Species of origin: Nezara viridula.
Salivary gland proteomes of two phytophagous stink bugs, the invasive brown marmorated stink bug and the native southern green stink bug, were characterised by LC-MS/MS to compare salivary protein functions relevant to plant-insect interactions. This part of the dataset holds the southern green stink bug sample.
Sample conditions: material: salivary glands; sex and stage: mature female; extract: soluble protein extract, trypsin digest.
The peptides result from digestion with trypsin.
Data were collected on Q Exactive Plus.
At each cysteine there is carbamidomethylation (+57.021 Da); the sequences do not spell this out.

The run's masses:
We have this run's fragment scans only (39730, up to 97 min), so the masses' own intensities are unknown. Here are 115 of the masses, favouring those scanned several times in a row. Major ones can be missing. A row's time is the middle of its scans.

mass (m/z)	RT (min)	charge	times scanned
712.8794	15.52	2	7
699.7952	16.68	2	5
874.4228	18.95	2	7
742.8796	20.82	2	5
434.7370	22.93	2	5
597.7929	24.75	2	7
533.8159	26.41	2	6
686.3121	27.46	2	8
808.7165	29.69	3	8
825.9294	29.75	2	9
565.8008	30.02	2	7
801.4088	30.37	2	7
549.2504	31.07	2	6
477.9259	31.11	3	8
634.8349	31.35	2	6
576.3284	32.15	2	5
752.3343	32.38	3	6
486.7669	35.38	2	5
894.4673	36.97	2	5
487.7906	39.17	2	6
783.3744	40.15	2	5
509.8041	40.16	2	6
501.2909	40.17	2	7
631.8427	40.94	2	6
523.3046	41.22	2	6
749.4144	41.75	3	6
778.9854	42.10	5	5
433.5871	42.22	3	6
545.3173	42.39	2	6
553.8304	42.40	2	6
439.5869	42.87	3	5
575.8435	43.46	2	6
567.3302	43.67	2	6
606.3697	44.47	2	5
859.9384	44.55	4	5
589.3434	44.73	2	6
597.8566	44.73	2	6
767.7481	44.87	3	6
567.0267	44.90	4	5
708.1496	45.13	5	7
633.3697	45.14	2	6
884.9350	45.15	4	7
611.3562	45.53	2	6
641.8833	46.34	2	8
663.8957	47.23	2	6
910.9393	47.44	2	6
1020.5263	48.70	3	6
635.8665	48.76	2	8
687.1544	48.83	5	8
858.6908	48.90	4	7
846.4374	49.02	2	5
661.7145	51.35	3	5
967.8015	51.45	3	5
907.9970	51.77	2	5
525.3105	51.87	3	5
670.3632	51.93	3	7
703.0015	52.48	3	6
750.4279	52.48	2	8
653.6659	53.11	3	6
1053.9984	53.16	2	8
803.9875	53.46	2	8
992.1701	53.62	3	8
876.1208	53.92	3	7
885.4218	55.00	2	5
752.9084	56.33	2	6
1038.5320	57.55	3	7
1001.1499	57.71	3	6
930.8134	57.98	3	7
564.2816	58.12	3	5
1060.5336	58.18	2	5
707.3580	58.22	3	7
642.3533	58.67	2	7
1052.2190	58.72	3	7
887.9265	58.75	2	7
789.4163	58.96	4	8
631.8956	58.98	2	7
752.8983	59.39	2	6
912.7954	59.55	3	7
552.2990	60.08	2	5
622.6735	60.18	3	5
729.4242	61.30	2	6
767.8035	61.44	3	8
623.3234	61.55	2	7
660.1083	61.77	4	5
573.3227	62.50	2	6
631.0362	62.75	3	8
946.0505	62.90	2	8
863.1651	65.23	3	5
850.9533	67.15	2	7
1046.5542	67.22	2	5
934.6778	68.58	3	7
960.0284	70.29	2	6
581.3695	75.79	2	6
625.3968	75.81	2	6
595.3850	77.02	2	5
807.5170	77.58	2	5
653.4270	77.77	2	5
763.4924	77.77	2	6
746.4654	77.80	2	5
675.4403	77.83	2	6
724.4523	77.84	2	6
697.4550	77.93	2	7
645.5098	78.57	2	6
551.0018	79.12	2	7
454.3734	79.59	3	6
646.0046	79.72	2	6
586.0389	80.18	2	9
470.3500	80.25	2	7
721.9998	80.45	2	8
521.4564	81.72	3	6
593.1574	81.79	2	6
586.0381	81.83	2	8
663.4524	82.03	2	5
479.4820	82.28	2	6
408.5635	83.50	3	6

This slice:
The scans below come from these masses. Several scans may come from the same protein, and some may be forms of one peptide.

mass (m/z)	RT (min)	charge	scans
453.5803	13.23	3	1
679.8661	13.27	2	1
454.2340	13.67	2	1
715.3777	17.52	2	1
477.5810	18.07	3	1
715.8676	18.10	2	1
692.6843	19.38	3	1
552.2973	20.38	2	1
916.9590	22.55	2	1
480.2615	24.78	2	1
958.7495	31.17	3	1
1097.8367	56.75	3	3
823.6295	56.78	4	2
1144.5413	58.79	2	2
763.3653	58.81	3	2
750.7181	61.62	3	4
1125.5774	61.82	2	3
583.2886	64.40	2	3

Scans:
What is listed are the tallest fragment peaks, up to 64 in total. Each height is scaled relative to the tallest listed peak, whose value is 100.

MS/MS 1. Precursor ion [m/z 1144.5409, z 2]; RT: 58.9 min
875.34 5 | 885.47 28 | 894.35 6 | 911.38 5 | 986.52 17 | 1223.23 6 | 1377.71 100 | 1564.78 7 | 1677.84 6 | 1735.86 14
Suggested sequence: SSTMFGNWPFFTPSQTSPIR
Conf.: 0.60
Protein: Uncharacterized protein (NEZAVI_LOCUS11039, A0A9P0MP64), if the peptide is right
Peaks accounted for: 885.47 is y8; 894.35 is b8-NH3; 911.38 is b8; 986.52 is y9; 1377.71 is y12; 1677.84 is y14

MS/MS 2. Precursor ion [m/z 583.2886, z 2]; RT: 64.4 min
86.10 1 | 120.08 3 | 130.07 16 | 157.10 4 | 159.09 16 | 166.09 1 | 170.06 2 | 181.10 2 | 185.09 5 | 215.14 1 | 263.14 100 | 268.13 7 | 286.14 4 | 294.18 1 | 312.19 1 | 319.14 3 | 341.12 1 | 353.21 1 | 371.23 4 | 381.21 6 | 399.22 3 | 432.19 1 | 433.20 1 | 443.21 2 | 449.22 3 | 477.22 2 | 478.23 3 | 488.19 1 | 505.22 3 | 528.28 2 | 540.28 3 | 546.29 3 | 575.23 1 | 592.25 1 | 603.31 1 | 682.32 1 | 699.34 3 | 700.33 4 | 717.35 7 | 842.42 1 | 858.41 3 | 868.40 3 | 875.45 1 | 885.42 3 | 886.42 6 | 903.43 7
Suggested sequence: SPTIFGNWPF
Conf.: 0.99
Protein: Uncharacterized protein (NEZAVI_LOCUS11039, A0A9P0MP64)
Peaks accounted for: 86.10 is immonium L/I; 120.08 is immonium F; 157.10 is a2; 159.09 is immonium W; 166.09 is y1; 185.09 is b2; 215.14 is internal TI; 263.14 is y2; 268.13 is b3-H2O; 286.14 is b3; 294.18 is internal PTI-H2O; 312.19 is internal PTI; 319.14 is internal FGN; 371.23 is a4; 381.21 is b4-H2O; 399.22 is b4; 449.22 is y3; 505.22 is internal FGNW; 528.28 is b5-H2O; 546.29 is b5; 603.31 is b6; 699.34 is b7-H2O; 700.33 is b7-NH3; 717.35 is b7; 885.42 is b8-H2O; 886.42 is b8-NH3; 903.43 is b8

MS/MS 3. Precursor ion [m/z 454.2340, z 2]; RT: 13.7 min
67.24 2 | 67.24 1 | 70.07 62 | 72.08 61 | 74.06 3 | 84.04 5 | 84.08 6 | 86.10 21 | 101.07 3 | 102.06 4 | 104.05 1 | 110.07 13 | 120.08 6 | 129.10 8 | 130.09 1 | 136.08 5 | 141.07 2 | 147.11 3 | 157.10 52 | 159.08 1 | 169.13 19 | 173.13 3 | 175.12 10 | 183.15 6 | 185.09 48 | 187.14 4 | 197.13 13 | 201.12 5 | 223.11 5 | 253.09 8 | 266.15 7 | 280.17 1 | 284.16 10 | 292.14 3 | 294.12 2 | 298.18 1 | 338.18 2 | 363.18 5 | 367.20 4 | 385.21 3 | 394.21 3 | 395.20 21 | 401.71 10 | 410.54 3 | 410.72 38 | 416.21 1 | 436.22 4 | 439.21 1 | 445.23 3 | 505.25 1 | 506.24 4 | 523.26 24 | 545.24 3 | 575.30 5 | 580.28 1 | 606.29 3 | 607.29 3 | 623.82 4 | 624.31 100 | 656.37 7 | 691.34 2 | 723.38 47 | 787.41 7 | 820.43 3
Suggested sequence: SPVTQGYR
Conf.: 0.99
Protein: Uncharacterized protein (NEZAVI_LOCUS11039, A0A9P0MP64)
Peaks accounted for: 70.07 is immonium P; 72.08 is immonium V; 74.06 is immonium T; 84.04 is immonium Q-NH3; 101.07 is immonium Q; 136.08 is immonium Y; 157.10 is a2; 169.13 is internal PV-CO; 173.13 is internal VT-CO; 175.12 is y1; 185.09 is b2; 197.13 is internal PV; 201.12 is internal VT; 266.15 is b3-H2O; 280.17 is internal PVT-H2O; 284.16 is b3; 298.18 is internal PVT; 338.18 is y2; 367.20 is b4-H2O; 385.21 is b4; 395.20 is y3; 401.71 is y7-H2O++; 410.72 is y7++; 445.23 is parent-H2O++; 505.25 is y4-H2O; 506.24 is y4-NH3; 523.26 is y4; 606.29 is y5-H2O; 607.29 is y5-NH3; 624.31 is y5; 723.38 is y6; 820.43 is y7

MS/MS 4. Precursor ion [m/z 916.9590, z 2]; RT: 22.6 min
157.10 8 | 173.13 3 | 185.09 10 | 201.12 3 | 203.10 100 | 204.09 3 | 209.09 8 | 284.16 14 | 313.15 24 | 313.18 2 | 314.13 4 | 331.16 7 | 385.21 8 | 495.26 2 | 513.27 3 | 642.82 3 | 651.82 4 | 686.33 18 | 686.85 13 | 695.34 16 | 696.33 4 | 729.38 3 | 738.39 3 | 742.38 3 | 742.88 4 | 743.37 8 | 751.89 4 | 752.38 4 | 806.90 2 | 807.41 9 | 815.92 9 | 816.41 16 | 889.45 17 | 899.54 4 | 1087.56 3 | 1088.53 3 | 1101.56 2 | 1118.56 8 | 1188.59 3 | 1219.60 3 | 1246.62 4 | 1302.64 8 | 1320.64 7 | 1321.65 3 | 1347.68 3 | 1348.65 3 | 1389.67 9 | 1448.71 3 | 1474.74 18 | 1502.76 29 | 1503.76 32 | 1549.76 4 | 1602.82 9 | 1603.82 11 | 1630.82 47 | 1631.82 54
Compared with scan 3, this peptide measures about 925.45 Da heavier. The peaks in common include that scan's b2, b3 and b4. Moved by the same mass: scan 3's y3 to 1320.64 (y12 here), y4 to 1448.71 (y13 here), y5 to 1549.76 (y14 here).
Suggested sequence: SPVTQGYRPTTNSIQPS
Conf.: 0.99
Protein: Uncharacterized protein (NEZAVI_LOCUS11039, A0A9P0MP64)
Peaks accounted for: 157.10 is a2; 173.13 is internal VT-CO; 185.09 is b2; 201.12 is internal VT; 203.10 is y2; 284.16 is b3; 313.15 is y3-H2O; 314.13 is y3-NH3; 331.16 is y3; 385.21 is b4; 495.26 is b5-H2O; 513.27 is b5; 642.82 is b12-H2O++; 651.82 is b12++; 686.33 is b13-H2O++; 695.34 is b13++; 742.88 is b14-H2O++; 743.37 is b14-NH3++; 751.89 is b14++; 806.90 is b15-H2O++; 807.41 is b15-NH3++; 815.92 is b15++; 816.41 is y15-NH3++; 889.45 is b8; 1087.56 is b10; 1188.59 is b11; 1302.64 is b12; 1320.64 is y12; 1389.67 is b13; 1448.71 is y13; 1502.76 is b14; 1503.76 is b14 M+1; 1549.76 is y14; 1602.82 is a15; 1603.82 is a15 M+1; 1630.82 is b15; 1631.82 is y15-NH3

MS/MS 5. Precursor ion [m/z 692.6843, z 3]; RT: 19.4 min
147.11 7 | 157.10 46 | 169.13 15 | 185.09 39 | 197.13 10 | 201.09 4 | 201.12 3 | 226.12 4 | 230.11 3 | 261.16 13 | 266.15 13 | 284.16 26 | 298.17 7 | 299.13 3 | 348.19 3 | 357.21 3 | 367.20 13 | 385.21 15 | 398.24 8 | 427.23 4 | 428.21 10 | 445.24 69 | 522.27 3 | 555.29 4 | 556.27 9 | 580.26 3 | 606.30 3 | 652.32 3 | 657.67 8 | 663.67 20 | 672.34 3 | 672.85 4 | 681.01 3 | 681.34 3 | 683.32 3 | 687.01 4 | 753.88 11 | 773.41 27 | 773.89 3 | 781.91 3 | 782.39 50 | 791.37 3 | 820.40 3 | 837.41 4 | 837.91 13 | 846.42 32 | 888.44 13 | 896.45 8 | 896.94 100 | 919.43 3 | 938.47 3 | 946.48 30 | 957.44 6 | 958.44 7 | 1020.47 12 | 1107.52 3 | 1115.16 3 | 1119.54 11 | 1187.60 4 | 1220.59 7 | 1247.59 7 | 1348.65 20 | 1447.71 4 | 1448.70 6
Against scan 4, the neutral mass is about 243.13 Da heavier. Shared peaks include scan 4's b2, b3 and b4.
Suggested sequence: SPVTQGYRPTTN[Deamidated]SIQPSNK
Conf.: 0.99
Protein: Uncharacterized protein (NEZAVI_LOCUS11039, A0A9P0MP64)
Peaks accounted for: 147.11 is y1; 157.10 is a2; 169.13 is internal PV-CO; 185.09 is b2; 197.13 is internal PV; 201.12 is internal VT; 226.12 is internal QP; 230.11 is internal TQ; 261.16 is y2; 266.15 is b3-H2O; 284.16 is b3; 298.17 is internal PVT; 299.13 is internal PSN; 348.19 is y3; 357.21 is a4; 367.20 is b4-H2O; 385.21 is b4; 427.23 is y4-H2O; 428.21 is y4-NH3; 445.24 is y4; 555.29 is y5-H2O; 556.27 is y5-NH3; 652.32 is b12++; 663.67 is y18+++; 687.01 is parent-NH3+++; 753.88 is y13++; 773.41 is y7; 782.39 is y14++; 837.41 is y15-H2O++; 837.91 is y15-NH3++; 846.42 is y15++; 888.44 is y8; 896.94 is y16++; 946.48 is y17++; 1187.60 is y11

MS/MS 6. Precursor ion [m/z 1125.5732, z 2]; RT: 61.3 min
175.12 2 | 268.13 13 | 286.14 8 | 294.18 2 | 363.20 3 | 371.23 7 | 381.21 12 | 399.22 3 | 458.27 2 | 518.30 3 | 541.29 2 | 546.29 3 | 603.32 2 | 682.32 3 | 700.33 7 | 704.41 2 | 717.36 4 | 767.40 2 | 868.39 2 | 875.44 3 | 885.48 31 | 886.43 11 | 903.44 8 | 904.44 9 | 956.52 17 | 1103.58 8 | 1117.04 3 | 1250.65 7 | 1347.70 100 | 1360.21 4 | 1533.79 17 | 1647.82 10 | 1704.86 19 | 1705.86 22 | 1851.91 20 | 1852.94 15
Compared with scan 2, the neutral mass is about 1084.57 Da heavier. The peaks in common include that scan's b3, b4, b5, b6, b7 and b8. Shifted by that mass: that scan's y1 to 1250.65 (y11 here), y2 to 1347.70 (y12 here), y3 to 1533.79 (y13 here).
Suggested sequence: SPTIFGNWPFFAPTQTSPVR
Conf.: 0.99
Protein: Uncharacterized protein (NEZAVI_LOCUS11039, A0A9P0MP64)
Peaks accounted for: 175.12 is y1; 268.13 is b3-H2O; 286.14 is b3; 381.21 is b4-H2O; 399.22 is b4; 458.27 is y4; 518.30 is a5; 546.29 is b5; 603.32 is b6; 700.33 is b7-NH3; 717.36 is b7; 767.40 is y13++; 875.44 is a8; 885.48 is y8; 903.44 is b8; 904.44 is b8 M+1; 956.52 is y9; 1103.58 is y10; 1117.04 is parent-NH3++; 1250.65 is y11; 1347.70 is y12; 1533.79 is y13; 1647.82 is y14; 1704.86 is y15; 1705.86 is y15 M+1; 1851.91 is y16

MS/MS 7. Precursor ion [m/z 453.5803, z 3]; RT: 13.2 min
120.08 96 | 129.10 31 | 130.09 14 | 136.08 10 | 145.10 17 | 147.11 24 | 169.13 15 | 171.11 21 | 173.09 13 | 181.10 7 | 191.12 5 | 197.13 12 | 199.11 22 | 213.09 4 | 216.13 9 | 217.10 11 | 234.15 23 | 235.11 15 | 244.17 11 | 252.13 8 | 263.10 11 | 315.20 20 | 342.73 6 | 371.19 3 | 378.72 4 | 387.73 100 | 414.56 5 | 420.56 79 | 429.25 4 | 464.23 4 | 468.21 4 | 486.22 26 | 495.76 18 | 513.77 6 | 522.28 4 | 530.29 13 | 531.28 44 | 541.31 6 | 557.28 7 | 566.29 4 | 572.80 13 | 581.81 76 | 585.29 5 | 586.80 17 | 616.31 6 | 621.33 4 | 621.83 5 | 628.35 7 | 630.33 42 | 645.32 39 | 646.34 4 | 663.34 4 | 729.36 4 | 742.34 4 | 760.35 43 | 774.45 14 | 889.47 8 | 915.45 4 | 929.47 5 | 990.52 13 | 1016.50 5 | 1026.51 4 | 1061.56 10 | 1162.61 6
Suggested sequence: VPTATDSRPTVSK
Conf.: 0.99
Protein: Uncharacterized protein (NEZAVI_LOCUS11039, A0A9P0MP64)
Peaks accounted for: 129.10 is y1-H2O; 130.09 is y1-NH3; 145.10 is internal TA-CO; 147.11 is y1; 169.13 is a2; 171.11 is internal PT-CO; 173.09 is internal TA; 181.10 is internal PT-H2O; 197.13 is b2; 199.11 is internal PT; 216.13 is y2-H2O; 234.15 is y2; 315.20 is y3-H2O; 371.19 is internal PTAT; 378.72 is y7-H2O++; 387.73 is y7++; 420.56 is y12+++; 486.22 is internal PTATD; 495.76 is y9++; 513.77 is b10++; 522.28 is y10-H2O++; 531.28 is y10++; 572.80 is y11-H2O++; 581.81 is y11++; 585.29 is b6; 621.33 is y12-H2O++; 621.83 is y12-H2O++ M+1; 630.33 is y12++; 774.45 is y7; 889.47 is y8; 990.52 is y9; 1061.56 is y10; 1162.61 is y11
Probably co-isolated: FDDTNPAK (2+), giving 263.10 is b2; 429.25 is y4; 530.29 is y5; 645.32 is y6; 760.35 is y7

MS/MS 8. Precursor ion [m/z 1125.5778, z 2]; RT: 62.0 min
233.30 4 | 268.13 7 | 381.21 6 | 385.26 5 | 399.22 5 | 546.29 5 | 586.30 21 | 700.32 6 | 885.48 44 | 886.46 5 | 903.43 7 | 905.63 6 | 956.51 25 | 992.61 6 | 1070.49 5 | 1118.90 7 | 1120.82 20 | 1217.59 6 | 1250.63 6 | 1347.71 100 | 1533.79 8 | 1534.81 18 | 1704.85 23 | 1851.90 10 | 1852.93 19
Compared with scan 2, the neutral mass is about 1084.58 Da heavier. Shared peaks include that scan's b4, b5 and b8. Shifted by that mass: that scan's y2 to 1347.71 (y12 here), y3 to 1533.79 (y13 here).
Suggested sequence: SPTIFGNWPFFAPSQTSPIR
Conf.: 0.85
Protein: Uncharacterized protein (NEZAVI_LOCUS11039, A0A9P0MP64)
Peaks accounted for: 268.13 is b3-H2O; 381.21 is b4-H2O; 385.26 is y3; 399.22 is b4; 546.29 is b5; 700.32 is b7-NH3; 885.48 is y8; 903.43 is b8; 956.51 is y9; 1250.63 is y11; 1347.71 is y12; 1533.79 is y13; 1704.85 is y15; 1851.90 is y16

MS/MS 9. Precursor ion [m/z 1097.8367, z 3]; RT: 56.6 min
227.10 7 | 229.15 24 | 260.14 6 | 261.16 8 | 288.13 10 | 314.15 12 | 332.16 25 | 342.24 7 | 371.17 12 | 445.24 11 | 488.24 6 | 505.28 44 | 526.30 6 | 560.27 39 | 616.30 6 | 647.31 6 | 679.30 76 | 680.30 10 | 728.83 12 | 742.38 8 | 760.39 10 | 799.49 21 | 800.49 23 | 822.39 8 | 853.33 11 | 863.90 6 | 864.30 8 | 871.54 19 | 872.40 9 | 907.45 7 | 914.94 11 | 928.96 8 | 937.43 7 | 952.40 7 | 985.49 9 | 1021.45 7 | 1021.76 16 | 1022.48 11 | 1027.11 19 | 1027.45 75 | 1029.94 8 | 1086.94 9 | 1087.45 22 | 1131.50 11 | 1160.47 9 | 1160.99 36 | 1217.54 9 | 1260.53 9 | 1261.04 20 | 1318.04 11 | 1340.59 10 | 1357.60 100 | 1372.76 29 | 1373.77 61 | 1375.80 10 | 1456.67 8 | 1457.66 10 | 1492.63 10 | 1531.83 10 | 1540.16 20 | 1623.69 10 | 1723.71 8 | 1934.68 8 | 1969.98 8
Suggested sequence: LVPSFLDSLFDNDEQDVPEGHDSTEPFNK
Conf.: 0.90
Protein: Uncharacterized protein (NEZAVI_LOCUS11039, A0A9P0MP64)
Peaks accounted for: 261.16 is y2; 314.15 is internal PSF-H2O; 332.16 is internal PSF; 445.24 is internal PSFL; 505.28 is y4; 526.30 is b5-H2O; 616.30 is y5-H2O; 679.30 is y12++; 728.83 is y13++; 822.39 is y7; 937.43 is y8; 1027.11 is y27+++; 1086.94 is y19++; 1087.45 is y19++ M+1; 1131.50 is y10; 1160.47 is y20++; 1260.53 is y11; 1318.04 is y23++; 1340.59 is y12-NH3; 1357.60 is y12; 1456.67 is y13; 1457.66 is y13 M+1; 1540.16 is y27++

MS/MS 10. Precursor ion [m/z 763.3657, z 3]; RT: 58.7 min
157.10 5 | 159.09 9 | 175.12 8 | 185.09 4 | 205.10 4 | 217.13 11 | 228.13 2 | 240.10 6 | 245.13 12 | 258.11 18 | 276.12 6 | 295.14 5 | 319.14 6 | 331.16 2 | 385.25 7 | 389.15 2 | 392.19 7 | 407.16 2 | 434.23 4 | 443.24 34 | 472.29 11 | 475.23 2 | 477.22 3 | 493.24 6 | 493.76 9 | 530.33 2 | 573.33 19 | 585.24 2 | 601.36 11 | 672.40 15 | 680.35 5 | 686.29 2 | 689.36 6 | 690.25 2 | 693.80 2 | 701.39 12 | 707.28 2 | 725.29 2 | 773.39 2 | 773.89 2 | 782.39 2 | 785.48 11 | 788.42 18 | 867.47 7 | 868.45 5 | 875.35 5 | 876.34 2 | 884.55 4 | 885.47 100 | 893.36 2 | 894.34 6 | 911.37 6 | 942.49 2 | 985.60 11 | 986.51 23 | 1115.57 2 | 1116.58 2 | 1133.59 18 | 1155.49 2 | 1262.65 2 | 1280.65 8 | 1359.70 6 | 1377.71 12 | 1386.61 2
Suggested sequence: SSTMFGNWPFFTPSQTSPIR
Conf.: 0.99
Protein: Uncharacterized protein (NEZAVI_LOCUS11039, A0A9P0MP64)
Peaks accounted for: 157.10 is internal PS-CO; 159.09 is immonium W; 175.12 is y1; 185.09 is internal PS; 217.13 is internal PF-CO; 228.13 is y4-NH3++; 245.13 is internal PF; 258.11 is b3-H2O; 276.12 is b3; 295.14 is internal FF; 319.14 is internal FGN; 385.25 is y3; 389.15 is b4-H2O; 392.19 is internal PFF; 407.16 is b4; 434.23 is y8-H2O++; 443.24 is y8++; 472.29 is y4; 493.24 is internal PFFT; 493.76 is y9++; 573.33 is y5; 680.35 is y12-H2O++; 689.36 is y12++; 701.39 is y6; 707.28 is b7-H2O; 725.29 is b7; 773.39 is y13-H2O++; 773.89 is y13-NH3++; 782.39 is y13++; 788.42 is y7; 867.47 is y8-H2O; 868.45 is y8-NH3; 885.47 is y8; 893.36 is b8-H2O; 894.34 is b8-NH3; 911.37 is b8; 986.51 is y9; 1115.57 is y10-H2O; 1133.59 is y10; 1155.49 is b10; 1262.65 is y11-H2O; 1280.65 is y11; 1359.70 is y12-H2O; 1377.71 is y12

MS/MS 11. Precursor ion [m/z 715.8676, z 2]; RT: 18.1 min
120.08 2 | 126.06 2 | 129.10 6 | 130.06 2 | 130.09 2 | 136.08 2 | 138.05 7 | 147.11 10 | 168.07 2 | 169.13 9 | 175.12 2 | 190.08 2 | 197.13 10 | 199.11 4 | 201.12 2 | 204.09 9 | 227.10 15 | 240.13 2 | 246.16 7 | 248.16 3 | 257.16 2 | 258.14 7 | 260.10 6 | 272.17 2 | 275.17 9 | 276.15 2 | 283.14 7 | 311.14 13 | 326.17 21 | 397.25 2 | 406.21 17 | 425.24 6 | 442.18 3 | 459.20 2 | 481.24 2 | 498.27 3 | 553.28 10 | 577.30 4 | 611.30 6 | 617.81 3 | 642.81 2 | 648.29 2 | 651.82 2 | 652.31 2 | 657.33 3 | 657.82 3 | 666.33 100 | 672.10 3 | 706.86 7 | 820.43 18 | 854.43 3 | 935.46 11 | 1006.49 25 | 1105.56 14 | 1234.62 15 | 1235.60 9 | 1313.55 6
Suggested sequence: VPEVADSRPTMTK
Conf.: 0.99
Protein: Uncharacterized protein (NEZAVI_LOCUS11039, A0A9P0MP64)
Peaks accounted for: 129.10 is y1-H2O; 130.09 is y1-NH3; 147.11 is y1; 169.13 is a2; 197.13 is b2; 199.11 is internal PT; 227.10 is internal PE; 248.16 is y2; 326.17 is b3; 425.24 is b4; 553.28 is y10++; 577.30 is y5; 611.30 is b6; 617.81 is y11++; 642.81 is b12++; 657.33 is y12-H2O++; 657.82 is y12-NH3++; 666.33 is y12++; 706.86 is parent-H2O++; 820.43 is y7; 854.43 is b8; 935.46 is y8; 1006.49 is y9; 1105.56 is y10; 1234.62 is y11

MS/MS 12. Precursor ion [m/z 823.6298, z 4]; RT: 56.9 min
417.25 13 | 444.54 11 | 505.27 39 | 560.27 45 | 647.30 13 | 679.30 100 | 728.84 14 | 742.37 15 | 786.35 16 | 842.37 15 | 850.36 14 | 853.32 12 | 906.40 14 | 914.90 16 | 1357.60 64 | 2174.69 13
The same neutral mass as scan 9, in a different charge state and at about the same time. Shared peaks include that scan's y4, y12, y12++ and y13++.
Suggested sequence: LVPSFLDSLFDNDEQDVPEGHDSTEPFNK
Conf.: 0.60
Protein: Uncharacterized protein (NEZAVI_LOCUS11039, A0A9P0MP64), if the peptide is right
Peaks accounted for: 505.27 is y4; 560.27 is internal PSFLD; 647.30 is internal PSFLDS; 679.30 is y12++; 728.84 is y13++; 786.35 is y14++; 914.90 is y16++; 1357.60 is y12

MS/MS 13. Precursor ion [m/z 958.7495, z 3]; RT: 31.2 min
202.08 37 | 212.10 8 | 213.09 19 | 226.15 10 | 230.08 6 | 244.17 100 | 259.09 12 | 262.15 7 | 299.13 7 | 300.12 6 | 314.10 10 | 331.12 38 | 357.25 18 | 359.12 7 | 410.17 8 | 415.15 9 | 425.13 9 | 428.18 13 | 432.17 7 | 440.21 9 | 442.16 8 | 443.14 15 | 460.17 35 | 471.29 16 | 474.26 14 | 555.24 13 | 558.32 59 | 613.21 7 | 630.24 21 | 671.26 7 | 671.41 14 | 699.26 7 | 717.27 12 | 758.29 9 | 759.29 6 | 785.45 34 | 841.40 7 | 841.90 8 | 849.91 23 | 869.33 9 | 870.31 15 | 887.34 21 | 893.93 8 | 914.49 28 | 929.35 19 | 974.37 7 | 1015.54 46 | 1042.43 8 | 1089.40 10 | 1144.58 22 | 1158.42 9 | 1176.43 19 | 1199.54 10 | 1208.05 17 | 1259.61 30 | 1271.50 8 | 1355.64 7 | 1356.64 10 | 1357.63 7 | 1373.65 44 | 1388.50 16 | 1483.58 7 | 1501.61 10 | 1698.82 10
Suggested sequence: SNEEPNSESDSPDINDETENISNLPK
Conf.: 0.99
Protein: Uncharacterized protein (NEZAVI_LOCUS11039, A0A9P0MP64)
Peaks accounted for: 202.08 is b2; 212.10 is internal PN; 213.09 is internal PD; 226.15 is y2-H2O; 230.08 is internal ND; 244.17 is y2; 259.09 is internal EE; 299.13 is internal PNS; 300.12 is internal DSP; 314.10 is b3-NH3; 331.12 is b3; 357.25 is y3; 359.12 is internal NDE; 415.15 is internal DSPD; 428.18 is internal EPNS; 432.17 is a4; 440.21 is internal PDIN; 442.16 is b4-H2O; 443.14 is b4-NH3; 460.17 is b4; 471.29 is y4; 555.24 is internal PDIND; 558.32 is y5; 630.24 is internal PNSESD; 671.26 is b6; 671.41 is y6; 758.29 is b7; 785.45 is y7; 841.40 is y15-NH3++; 841.90 is y15-NH3++ M+1; 849.91 is y15++; 869.33 is b8-H2O; 870.31 is b8-NH3; 887.34 is b8; 914.49 is y8; 974.37 is b9; 1015.54 is y9; 1089.40 is b10; 1144.58 is y10; 1158.42 is b11-H2O; 1176.43 is b11; 1199.54 is y22-NH3++; 1208.05 is y22++; 1259.61 is y11; 1355.64 is y12-H2O; 1356.64 is y12-H2O M+1; 1373.65 is y12; 1388.50 is b13; 1483.58 is b14-H2O; 1698.82 is y15

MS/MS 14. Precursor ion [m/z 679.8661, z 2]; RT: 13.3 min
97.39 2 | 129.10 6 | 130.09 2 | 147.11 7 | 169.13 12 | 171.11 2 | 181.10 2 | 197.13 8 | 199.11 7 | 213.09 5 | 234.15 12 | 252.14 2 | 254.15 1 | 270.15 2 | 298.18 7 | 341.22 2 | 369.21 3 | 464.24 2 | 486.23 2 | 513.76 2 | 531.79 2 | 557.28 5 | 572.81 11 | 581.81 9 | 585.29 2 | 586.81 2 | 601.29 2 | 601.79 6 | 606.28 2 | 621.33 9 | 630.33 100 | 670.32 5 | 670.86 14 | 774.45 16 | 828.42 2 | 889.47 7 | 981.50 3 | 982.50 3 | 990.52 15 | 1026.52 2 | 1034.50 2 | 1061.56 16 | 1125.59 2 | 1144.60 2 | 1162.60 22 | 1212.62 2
The same neutral mass as scan 7, in a different charge state and at about the same time. The peaks in common include scan 7's y2, y7, y8, y9, y10, y11, y11++ and y12++.
Suggested sequence: VPTATDSRPTVSK
Conf.: 0.99
Protein: Uncharacterized protein (NEZAVI_LOCUS11039, A0A9P0MP64)
Peaks accounted for: 129.10 is y1-H2O; 130.09 is y1-NH3; 147.11 is y1; 169.13 is a2; 171.11 is internal PT-CO; 181.10 is internal PT-H2O; 197.13 is b2; 199.11 is internal PT; 234.15 is y2; 252.14 is internal PTA-H2O; 270.15 is internal PTA; 298.18 is b3; 341.22 is a4; 369.21 is b4; 513.76 is b10++; 572.81 is y11-H2O++; 581.81 is y11++; 585.29 is b6; 621.33 is y12-H2O++; 630.33 is y12++; 670.86 is parent-H2O++; 774.45 is y7; 828.42 is b8; 889.47 is y8; 990.52 is y9; 1026.52 is b10; 1061.56 is y10; 1125.59 is b11; 1144.60 is y11-H2O; 1162.60 is y11; 1212.62 is b12

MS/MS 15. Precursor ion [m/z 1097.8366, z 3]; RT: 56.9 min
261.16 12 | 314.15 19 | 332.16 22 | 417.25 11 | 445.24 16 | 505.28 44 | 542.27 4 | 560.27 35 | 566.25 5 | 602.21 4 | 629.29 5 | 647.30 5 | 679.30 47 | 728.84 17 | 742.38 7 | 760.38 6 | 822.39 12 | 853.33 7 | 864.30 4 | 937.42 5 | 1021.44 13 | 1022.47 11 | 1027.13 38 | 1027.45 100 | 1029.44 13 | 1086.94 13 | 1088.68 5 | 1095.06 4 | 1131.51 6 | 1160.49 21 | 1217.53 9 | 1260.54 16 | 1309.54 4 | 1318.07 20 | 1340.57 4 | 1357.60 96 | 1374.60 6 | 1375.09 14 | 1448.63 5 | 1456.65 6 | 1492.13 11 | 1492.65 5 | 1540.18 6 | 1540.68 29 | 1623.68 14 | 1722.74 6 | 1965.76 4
The same precursor as scan 9 and at about the same time. Recurring here: scan 9's y12, y12++, y13, y13++, y19++, y20++, y23++ and y27++.
Suggested sequence: LVPSFLDSLFDNDEQDVPEGHDSTEPFNK
Conf.: 0.99
Protein: Uncharacterized protein (NEZAVI_LOCUS11039, A0A9P0MP64)
Peaks accounted for: 261.16 is y2; 314.15 is internal PSF-H2O; 332.16 is internal PSF; 445.24 is internal PSFL; 505.28 is y4; 560.27 is internal PSFLD; 566.25 is y10++; 647.30 is internal PSFLDS; 679.30 is y12++; 728.84 is y13++; 822.39 is y7; 937.42 is y8; 1029.44 is y18++; 1086.94 is y19++; 1131.51 is y10; 1160.49 is y20++; 1260.54 is y11; 1309.54 is y23-NH3++; 1318.07 is y23++; 1340.57 is y12-NH3; 1357.60 is y12; 1374.60 is y24++; 1456.65 is y13; 1540.18 is y27++

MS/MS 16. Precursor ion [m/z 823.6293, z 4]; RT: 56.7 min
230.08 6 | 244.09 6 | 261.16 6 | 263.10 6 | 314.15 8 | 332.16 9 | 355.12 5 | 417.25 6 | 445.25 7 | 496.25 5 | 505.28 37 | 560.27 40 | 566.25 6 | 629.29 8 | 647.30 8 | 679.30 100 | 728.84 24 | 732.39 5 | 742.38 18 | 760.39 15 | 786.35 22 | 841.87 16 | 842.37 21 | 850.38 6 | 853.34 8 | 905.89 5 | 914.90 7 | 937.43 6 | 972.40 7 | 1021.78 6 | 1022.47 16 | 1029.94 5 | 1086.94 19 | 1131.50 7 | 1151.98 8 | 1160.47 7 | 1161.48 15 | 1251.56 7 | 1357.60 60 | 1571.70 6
Same neutral mass as scan 15, in a different charge state and at about the same time. Recurring here: that scan's y8, y10, y10++, y12, y12++, y13++, y19++ and y20++.
Suggested sequence: LVPSFLDSLFDNDEQDVPEGHDSTEPFNK
Conf.: 0.90
Protein: Uncharacterized protein (NEZAVI_LOCUS11039, A0A9P0MP64)
Peaks accounted for: 230.08 is internal DN; 244.09 is internal QD; 261.16 is y2; 263.10 is internal FD; 314.15 is internal PSF-H2O; 332.16 is internal PSF; 505.28 is y4; 560.27 is internal PSFLD; 566.25 is y10++; 647.30 is internal PSFLDS; 679.30 is y12++; 728.84 is y13++; 786.35 is y14++; 841.87 is y15-NH3++; 842.37 is y15-NH3++ M+1; 850.38 is y15++; 905.89 is y16-H2O++; 914.90 is y16++; 937.43 is y8; 972.40 is y17++; 1086.94 is y19++; 1131.50 is y10; 1151.98 is y20-NH3++; 1160.47 is y20++; 1357.60 is y12; 1571.70 is y14

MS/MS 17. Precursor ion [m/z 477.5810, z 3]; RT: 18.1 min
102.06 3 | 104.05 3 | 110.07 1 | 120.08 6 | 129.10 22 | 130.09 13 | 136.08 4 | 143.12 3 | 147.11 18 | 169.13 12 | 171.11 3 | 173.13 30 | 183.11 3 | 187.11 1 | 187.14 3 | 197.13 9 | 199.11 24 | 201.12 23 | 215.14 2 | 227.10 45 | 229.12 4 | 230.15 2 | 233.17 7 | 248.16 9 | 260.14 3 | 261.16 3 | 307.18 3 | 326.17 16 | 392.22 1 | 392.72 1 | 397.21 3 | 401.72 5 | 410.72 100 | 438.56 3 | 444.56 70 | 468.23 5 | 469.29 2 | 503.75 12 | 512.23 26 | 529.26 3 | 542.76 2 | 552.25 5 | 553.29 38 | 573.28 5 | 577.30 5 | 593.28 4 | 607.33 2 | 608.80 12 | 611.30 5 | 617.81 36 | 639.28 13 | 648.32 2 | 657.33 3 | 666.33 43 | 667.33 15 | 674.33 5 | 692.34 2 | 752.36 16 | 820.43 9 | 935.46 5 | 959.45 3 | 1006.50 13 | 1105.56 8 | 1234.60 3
Same neutral mass as scan 11, in a different charge state and at about the same time. The peaks in common include scan 11's y7, y8, y9, y10, y10++, y11, y11++ and y12++.
Suggested sequence: VPEVADSRPTMTK
Conf.: 0.99
Protein: Uncharacterized protein (NEZAVI_LOCUS11039, A0A9P0MP64)
Peaks accounted for: 102.06 is immonium E; 104.05 is immonium M; 129.10 is y1-H2O; 130.09 is y1-NH3; 143.12 is internal VA-CO; 147.11 is y1; 169.13 is a2; 171.11 is internal VA; 197.13 is b2; 199.11 is internal PT; 201.12 is internal EV-CO; 227.10 is internal PE; 229.12 is internal EV; 230.15 is y2-H2O; 248.16 is y2; 326.17 is b3; 397.21 is internal PEVA; 401.72 is y7-H2O++; 410.72 is y7++; 444.56 is y12+++; 468.23 is y8++; 503.75 is y9++; 512.23 is internal PEVAD; 553.29 is y10++; 577.30 is y5; 608.80 is y11-H2O++; 611.30 is b6; 617.81 is y11++; 657.33 is y12-H2O++; 666.33 is y12++; 820.43 is y7; 935.46 is y8; 1006.50 is y9; 1105.56 is y10; 1234.60 is y11

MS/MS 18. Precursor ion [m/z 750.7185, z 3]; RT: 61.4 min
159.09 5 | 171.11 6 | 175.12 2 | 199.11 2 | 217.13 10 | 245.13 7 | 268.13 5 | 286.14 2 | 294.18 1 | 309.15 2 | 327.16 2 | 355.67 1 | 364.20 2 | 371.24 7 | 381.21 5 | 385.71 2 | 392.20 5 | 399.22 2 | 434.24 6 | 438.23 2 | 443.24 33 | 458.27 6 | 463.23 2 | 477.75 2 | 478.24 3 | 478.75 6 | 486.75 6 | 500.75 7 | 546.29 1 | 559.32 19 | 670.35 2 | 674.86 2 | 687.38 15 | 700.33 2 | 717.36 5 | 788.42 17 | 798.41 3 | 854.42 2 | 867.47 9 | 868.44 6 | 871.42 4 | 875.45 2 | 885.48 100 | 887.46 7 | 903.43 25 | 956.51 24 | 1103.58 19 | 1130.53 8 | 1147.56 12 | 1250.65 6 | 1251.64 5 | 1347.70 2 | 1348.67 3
Same neutral mass as scan 6, at another charge and at about the same time. The peaks in common include that scan's b8, y1, y4, y8, y9, y10, y11 and y12.
Suggested sequence: SPTIFGNWPFFAPTQTSPVR
Conf.: 0.99
Protein: Uncharacterized protein (NEZAVI_LOCUS11039, A0A9P0MP64)
Peaks accounted for: 159.09 is immonium W; 171.11 is internal PT-CO; 175.12 is y1; 199.11 is internal PT; 217.13 is internal PF-CO; 245.13 is internal PF; 268.13 is b3-H2O; 286.14 is b3; 309.15 is internal PTQ-H2O; 327.16 is internal PTQ; 371.24 is y3; 381.21 is b4-H2O; 385.71 is y7-H2O++; 392.20 is internal PFF; 399.22 is b4; 434.24 is y8-H2O++; 443.24 is y8++; 458.27 is y4; 463.23 is internal PFFA; 478.75 is y9++; 546.29 is b5; 559.32 is y5; 670.35 is y6-NH3; 687.38 is y6; 700.33 is b7-NH3; 717.36 is b7; 788.42 is y7; 867.47 is y8-H2O; 868.44 is y8-NH3; 885.48 is y8; 903.43 is b8; 956.51 is y9; 1103.58 is y10; 1130.53 is b10-NH3; 1147.56 is b10; 1250.65 is y11; 1347.70 is y12

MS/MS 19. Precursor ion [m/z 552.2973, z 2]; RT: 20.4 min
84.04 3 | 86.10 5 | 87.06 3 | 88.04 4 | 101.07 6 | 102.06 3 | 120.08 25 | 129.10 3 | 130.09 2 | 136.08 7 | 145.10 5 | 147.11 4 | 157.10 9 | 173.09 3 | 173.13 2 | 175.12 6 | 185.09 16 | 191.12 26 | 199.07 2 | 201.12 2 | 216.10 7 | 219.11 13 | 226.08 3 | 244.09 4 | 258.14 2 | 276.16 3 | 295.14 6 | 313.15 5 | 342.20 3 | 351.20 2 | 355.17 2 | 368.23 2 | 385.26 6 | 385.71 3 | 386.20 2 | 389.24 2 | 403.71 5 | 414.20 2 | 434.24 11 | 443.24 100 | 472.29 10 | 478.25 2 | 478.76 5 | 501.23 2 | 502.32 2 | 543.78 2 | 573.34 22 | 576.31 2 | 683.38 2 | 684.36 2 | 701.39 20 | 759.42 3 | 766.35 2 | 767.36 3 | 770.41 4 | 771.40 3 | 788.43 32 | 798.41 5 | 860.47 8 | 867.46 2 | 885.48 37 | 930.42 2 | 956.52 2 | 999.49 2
Compared with scan 8, the neutral mass is about 1146.56 Da lighter. Recurring here: that scan's y3, y8 and y9.
Suggested sequence: FAPSQTSPIR
Conf.: 0.99
Protein: Uncharacterized protein (NEZAVI_LOCUS11039, A0A9P0MP64)
Peaks accounted for: 84.04 is immonium Q-NH3; 86.10 is immonium L/I; 101.07 is immonium Q; 120.08 is immonium F; 157.10 is internal PS-CO; 175.12 is y1; 185.09 is internal PS; 191.12 is a2; 216.10 is internal SQ; 219.11 is b2; 295.14 is internal PSQ-H2O; 313.15 is internal PSQ; 342.20 is y6-H2O++; 351.20 is y6++; 368.23 is y3-NH3; 385.26 is y3; 385.71 is y7-H2O++; 386.20 is y7-NH3++; 414.20 is internal PSQT; 434.24 is y8-H2O++; 443.24 is y8++; 472.29 is y4; 478.76 is y9++; 543.78 is parent-NH3++; 573.34 is y5; 683.38 is y6-H2O; 684.36 is y6-NH3; 701.39 is y6; 770.41 is y7-H2O; 771.40 is y7-NH3; 788.43 is y7; 867.46 is y8-H2O; 885.48 is y8; 956.52 is y9

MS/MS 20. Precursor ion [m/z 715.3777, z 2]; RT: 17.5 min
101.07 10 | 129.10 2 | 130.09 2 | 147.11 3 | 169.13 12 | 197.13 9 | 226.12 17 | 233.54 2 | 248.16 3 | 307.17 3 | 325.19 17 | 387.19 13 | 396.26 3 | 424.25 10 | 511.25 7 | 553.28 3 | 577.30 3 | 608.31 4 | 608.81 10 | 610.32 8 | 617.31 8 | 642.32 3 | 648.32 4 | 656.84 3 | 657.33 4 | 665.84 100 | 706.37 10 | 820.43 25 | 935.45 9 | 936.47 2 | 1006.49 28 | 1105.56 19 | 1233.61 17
Suggested sequence: VPQVADSRPTMTK
Conf.: 0.99
Protein: Uncharacterized protein (NEZAVI_LOCUS11039, A0A9P0MP64)
Peaks accounted for: 101.07 is immonium Q; 129.10 is y1-H2O; 130.09 is y1-NH3; 147.11 is y1; 169.13 is a2; 197.13 is b2; 226.12 is internal PQ; 248.16 is y2; 307.17 is b3-H2O; 325.19 is b3; 424.25 is b4; 511.25 is internal PQVAD; 553.28 is y10++; 577.30 is y5; 608.31 is y11-H2O++; 608.81 is y11-NH3++; 610.32 is b6; 617.31 is y11++; 642.32 is b12++; 656.84 is y12-H2O++; 657.33 is y12-NH3++; 665.84 is y12++; 706.37 is parent-H2O++; 820.43 is y7; 935.45 is y8; 1006.49 is y9; 1105.56 is y10; 1233.61 is y11

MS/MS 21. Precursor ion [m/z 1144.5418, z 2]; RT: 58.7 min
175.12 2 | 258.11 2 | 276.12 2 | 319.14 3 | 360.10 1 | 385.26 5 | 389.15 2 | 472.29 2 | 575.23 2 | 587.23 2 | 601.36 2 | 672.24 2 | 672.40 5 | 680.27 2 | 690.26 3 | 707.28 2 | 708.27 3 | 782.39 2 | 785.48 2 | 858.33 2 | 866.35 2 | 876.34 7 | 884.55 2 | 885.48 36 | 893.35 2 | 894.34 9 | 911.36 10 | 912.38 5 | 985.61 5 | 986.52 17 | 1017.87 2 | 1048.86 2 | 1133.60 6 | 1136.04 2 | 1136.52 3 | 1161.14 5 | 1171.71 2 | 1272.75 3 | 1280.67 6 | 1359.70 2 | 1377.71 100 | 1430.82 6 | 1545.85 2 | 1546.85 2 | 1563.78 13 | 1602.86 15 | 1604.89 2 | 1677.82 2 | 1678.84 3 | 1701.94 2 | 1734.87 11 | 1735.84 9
Same neutral mass as scan 10, at another charge and at about the same time. The peaks in common include that scan's y3, y4, y8, y9, y10, y11, y12 and y13++.
Suggested sequence: SSTMFGNWPFFTPSQTSPIR
Conf.: 0.99
Protein: Uncharacterized protein (NEZAVI_LOCUS11039, A0A9P0MP64)
Peaks accounted for: 175.12 is y1; 258.11 is b3-H2O; 276.12 is b3; 319.14 is internal FGN; 385.26 is y3; 389.15 is b4-H2O; 472.29 is y4; 707.28 is b7-H2O; 708.27 is b7-NH3; 782.39 is y13++; 885.48 is y8; 893.35 is b8-H2O; 894.34 is b8-NH3; 911.36 is b8; 986.52 is y9; 1133.60 is y10; 1136.04 is parent-NH3++; 1280.67 is y11; 1359.70 is y12-H2O; 1377.71 is y12; 1563.78 is y13; 1677.82 is y14; 1678.84 is y14 M+1; 1734.87 is y15
Probably co-isolated: VQDDEVGDGTTSVTVLAAELLR (2+), giving 587.23 is b5; 601.36 is y5; 672.40 is y6; 785.48 is y7; 884.55 is y8; 985.61 is y9; 1272.75 is y12; 1430.82 is y14; 1545.85 is y15; 1602.86 is y16; 1701.94 is y17

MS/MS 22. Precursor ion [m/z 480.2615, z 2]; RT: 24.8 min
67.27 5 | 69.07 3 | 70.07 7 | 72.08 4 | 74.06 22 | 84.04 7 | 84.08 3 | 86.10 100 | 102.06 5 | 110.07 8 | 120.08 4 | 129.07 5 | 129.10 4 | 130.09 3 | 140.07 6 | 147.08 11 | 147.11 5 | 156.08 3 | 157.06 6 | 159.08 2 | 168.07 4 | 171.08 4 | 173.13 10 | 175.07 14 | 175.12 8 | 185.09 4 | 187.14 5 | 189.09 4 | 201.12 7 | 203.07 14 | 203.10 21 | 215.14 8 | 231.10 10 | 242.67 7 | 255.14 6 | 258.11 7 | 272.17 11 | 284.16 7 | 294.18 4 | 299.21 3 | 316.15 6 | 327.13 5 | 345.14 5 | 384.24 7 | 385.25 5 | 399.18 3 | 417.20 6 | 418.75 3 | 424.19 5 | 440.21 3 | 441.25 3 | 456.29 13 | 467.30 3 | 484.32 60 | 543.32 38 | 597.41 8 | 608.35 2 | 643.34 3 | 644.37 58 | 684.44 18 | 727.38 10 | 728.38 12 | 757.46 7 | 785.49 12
Suggested sequence: SDITSAIPR
Conf.: 0.99
Protein: Uncharacterized protein (NEZAVI_LOCUS11039, A0A9P0MP64)
Peaks accounted for: 70.07 is immonium P; 74.06 is immonium T; 86.10 is immonium L/I; 159.08 is internal SA; 171.08 is internal TS-H2O; 175.07 is a2; 175.12 is y1; 187.14 is internal IT-CO; 189.09 is internal TS; 203.07 is b2; 215.14 is internal IT; 255.14 is y2-NH3; 272.17 is y2; 316.15 is b3; 385.25 is y3; 399.18 is b4-H2O; 417.20 is b4; 456.29 is y4; 543.32 is y5; 644.37 is y6; 757.46 is y7
Probably co-isolated: SSTSLPIVR (2+), giving 484.32 is y4; 597.41 is y5; 684.44 is y6; 785.49 is y7

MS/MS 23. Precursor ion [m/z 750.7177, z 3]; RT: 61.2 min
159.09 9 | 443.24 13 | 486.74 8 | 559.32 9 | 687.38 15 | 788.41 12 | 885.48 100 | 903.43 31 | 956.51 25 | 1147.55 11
The same neutral mass as scan 6, at another charge and at about the same time. The peaks in common include that scan's b8, y8 and y9.
Suggested sequence: SPTIFGNWPFFAPTQTSPVR
Conf.: 0.90
Protein: Uncharacterized protein (NEZAVI_LOCUS11039, A0A9P0MP64)
Peaks accounted for: 159.09 is immonium W; 443.24 is y8++; 559.32 is y5; 687.38 is y6; 788.41 is y7; 885.48 is y8; 903.43 is b8; 956.51 is y9; 1147.55 is b10

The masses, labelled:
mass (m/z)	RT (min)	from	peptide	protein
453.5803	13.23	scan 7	VPTATDSRPTVSK	Uncharacterized protein (A0A9P0MP64)
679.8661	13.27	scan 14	VPTATDSRPTVSK	Uncharacterized protein (A0A9P0MP64)
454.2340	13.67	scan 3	SPVTQGYR	Uncharacterized protein (A0A9P0MP64)
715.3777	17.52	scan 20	VPQVADSRPTMTK	Uncharacterized protein (A0A9P0MP64)
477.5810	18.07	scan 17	VPEVADSRPTMTK	Uncharacterized protein (A0A9P0MP64)
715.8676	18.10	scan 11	VPEVADSRPTMTK	Uncharacterized protein (A0A9P0MP64)
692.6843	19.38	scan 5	SPVTQGYRPTTN[Deamidated]SIQPSNK	Uncharacterized protein (A0A9P0MP64)
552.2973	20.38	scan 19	FAPSQTSPIR	Uncharacterized protein (A0A9P0MP64)
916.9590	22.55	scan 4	SPVTQGYRPTTNSIQPS	Uncharacterized protein (A0A9P0MP64)
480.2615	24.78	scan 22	SDITSAIPR	Uncharacterized protein (A0A9P0MP64)
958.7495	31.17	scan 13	SNEEPNSESDSPDINDETENISNLPK	Uncharacterized protein (A0A9P0MP64)
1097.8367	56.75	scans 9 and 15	LVPSFLDSLFDNDEQDVPEGHDSTEPFNK	Uncharacterized protein (A0A9P0MP64)
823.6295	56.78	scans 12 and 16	LVPSFLDSLFDNDEQDVPEGHDSTEPFNK	Uncharacterized protein (A0A9P0MP64)
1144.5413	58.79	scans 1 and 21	SSTMFGNWPFFTPSQTSPIR	Uncharacterized protein (A0A9P0MP64)
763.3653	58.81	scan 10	SSTMFGNWPFFTPSQTSPIR	Uncharacterized protein (A0A9P0MP64)
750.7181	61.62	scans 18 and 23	SPTIFGNWPFFAPTQTSPVR	Uncharacterized protein (A0A9P0MP64)
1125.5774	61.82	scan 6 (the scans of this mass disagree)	SPTIFGNWPFFAPTQTSPVR	Uncharacterized protein (A0A9P0MP64)
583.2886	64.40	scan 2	SPTIFGNWPF	Uncharacterized protein (A0A9P0MP64)

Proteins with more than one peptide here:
- Scans 2, 3, 4, 5, 6, 7, 8, 9, 10, 11, 13, 14, 15, 16, 17, 18, 19, 20, 21, 22 and 23: 14 peptides of Uncharacterized protein (NEZAVI_LOCUS11039, A0A9P0MP64). These scans cover residues 2217-2249, 2402-2421, 2468-2476, 2552-2564, 2595-2623, 2637-2649, 2690-2715, 2725-2743 and 2813-2832 of its 3951 residues. Scans 1 and 12 may belong here too.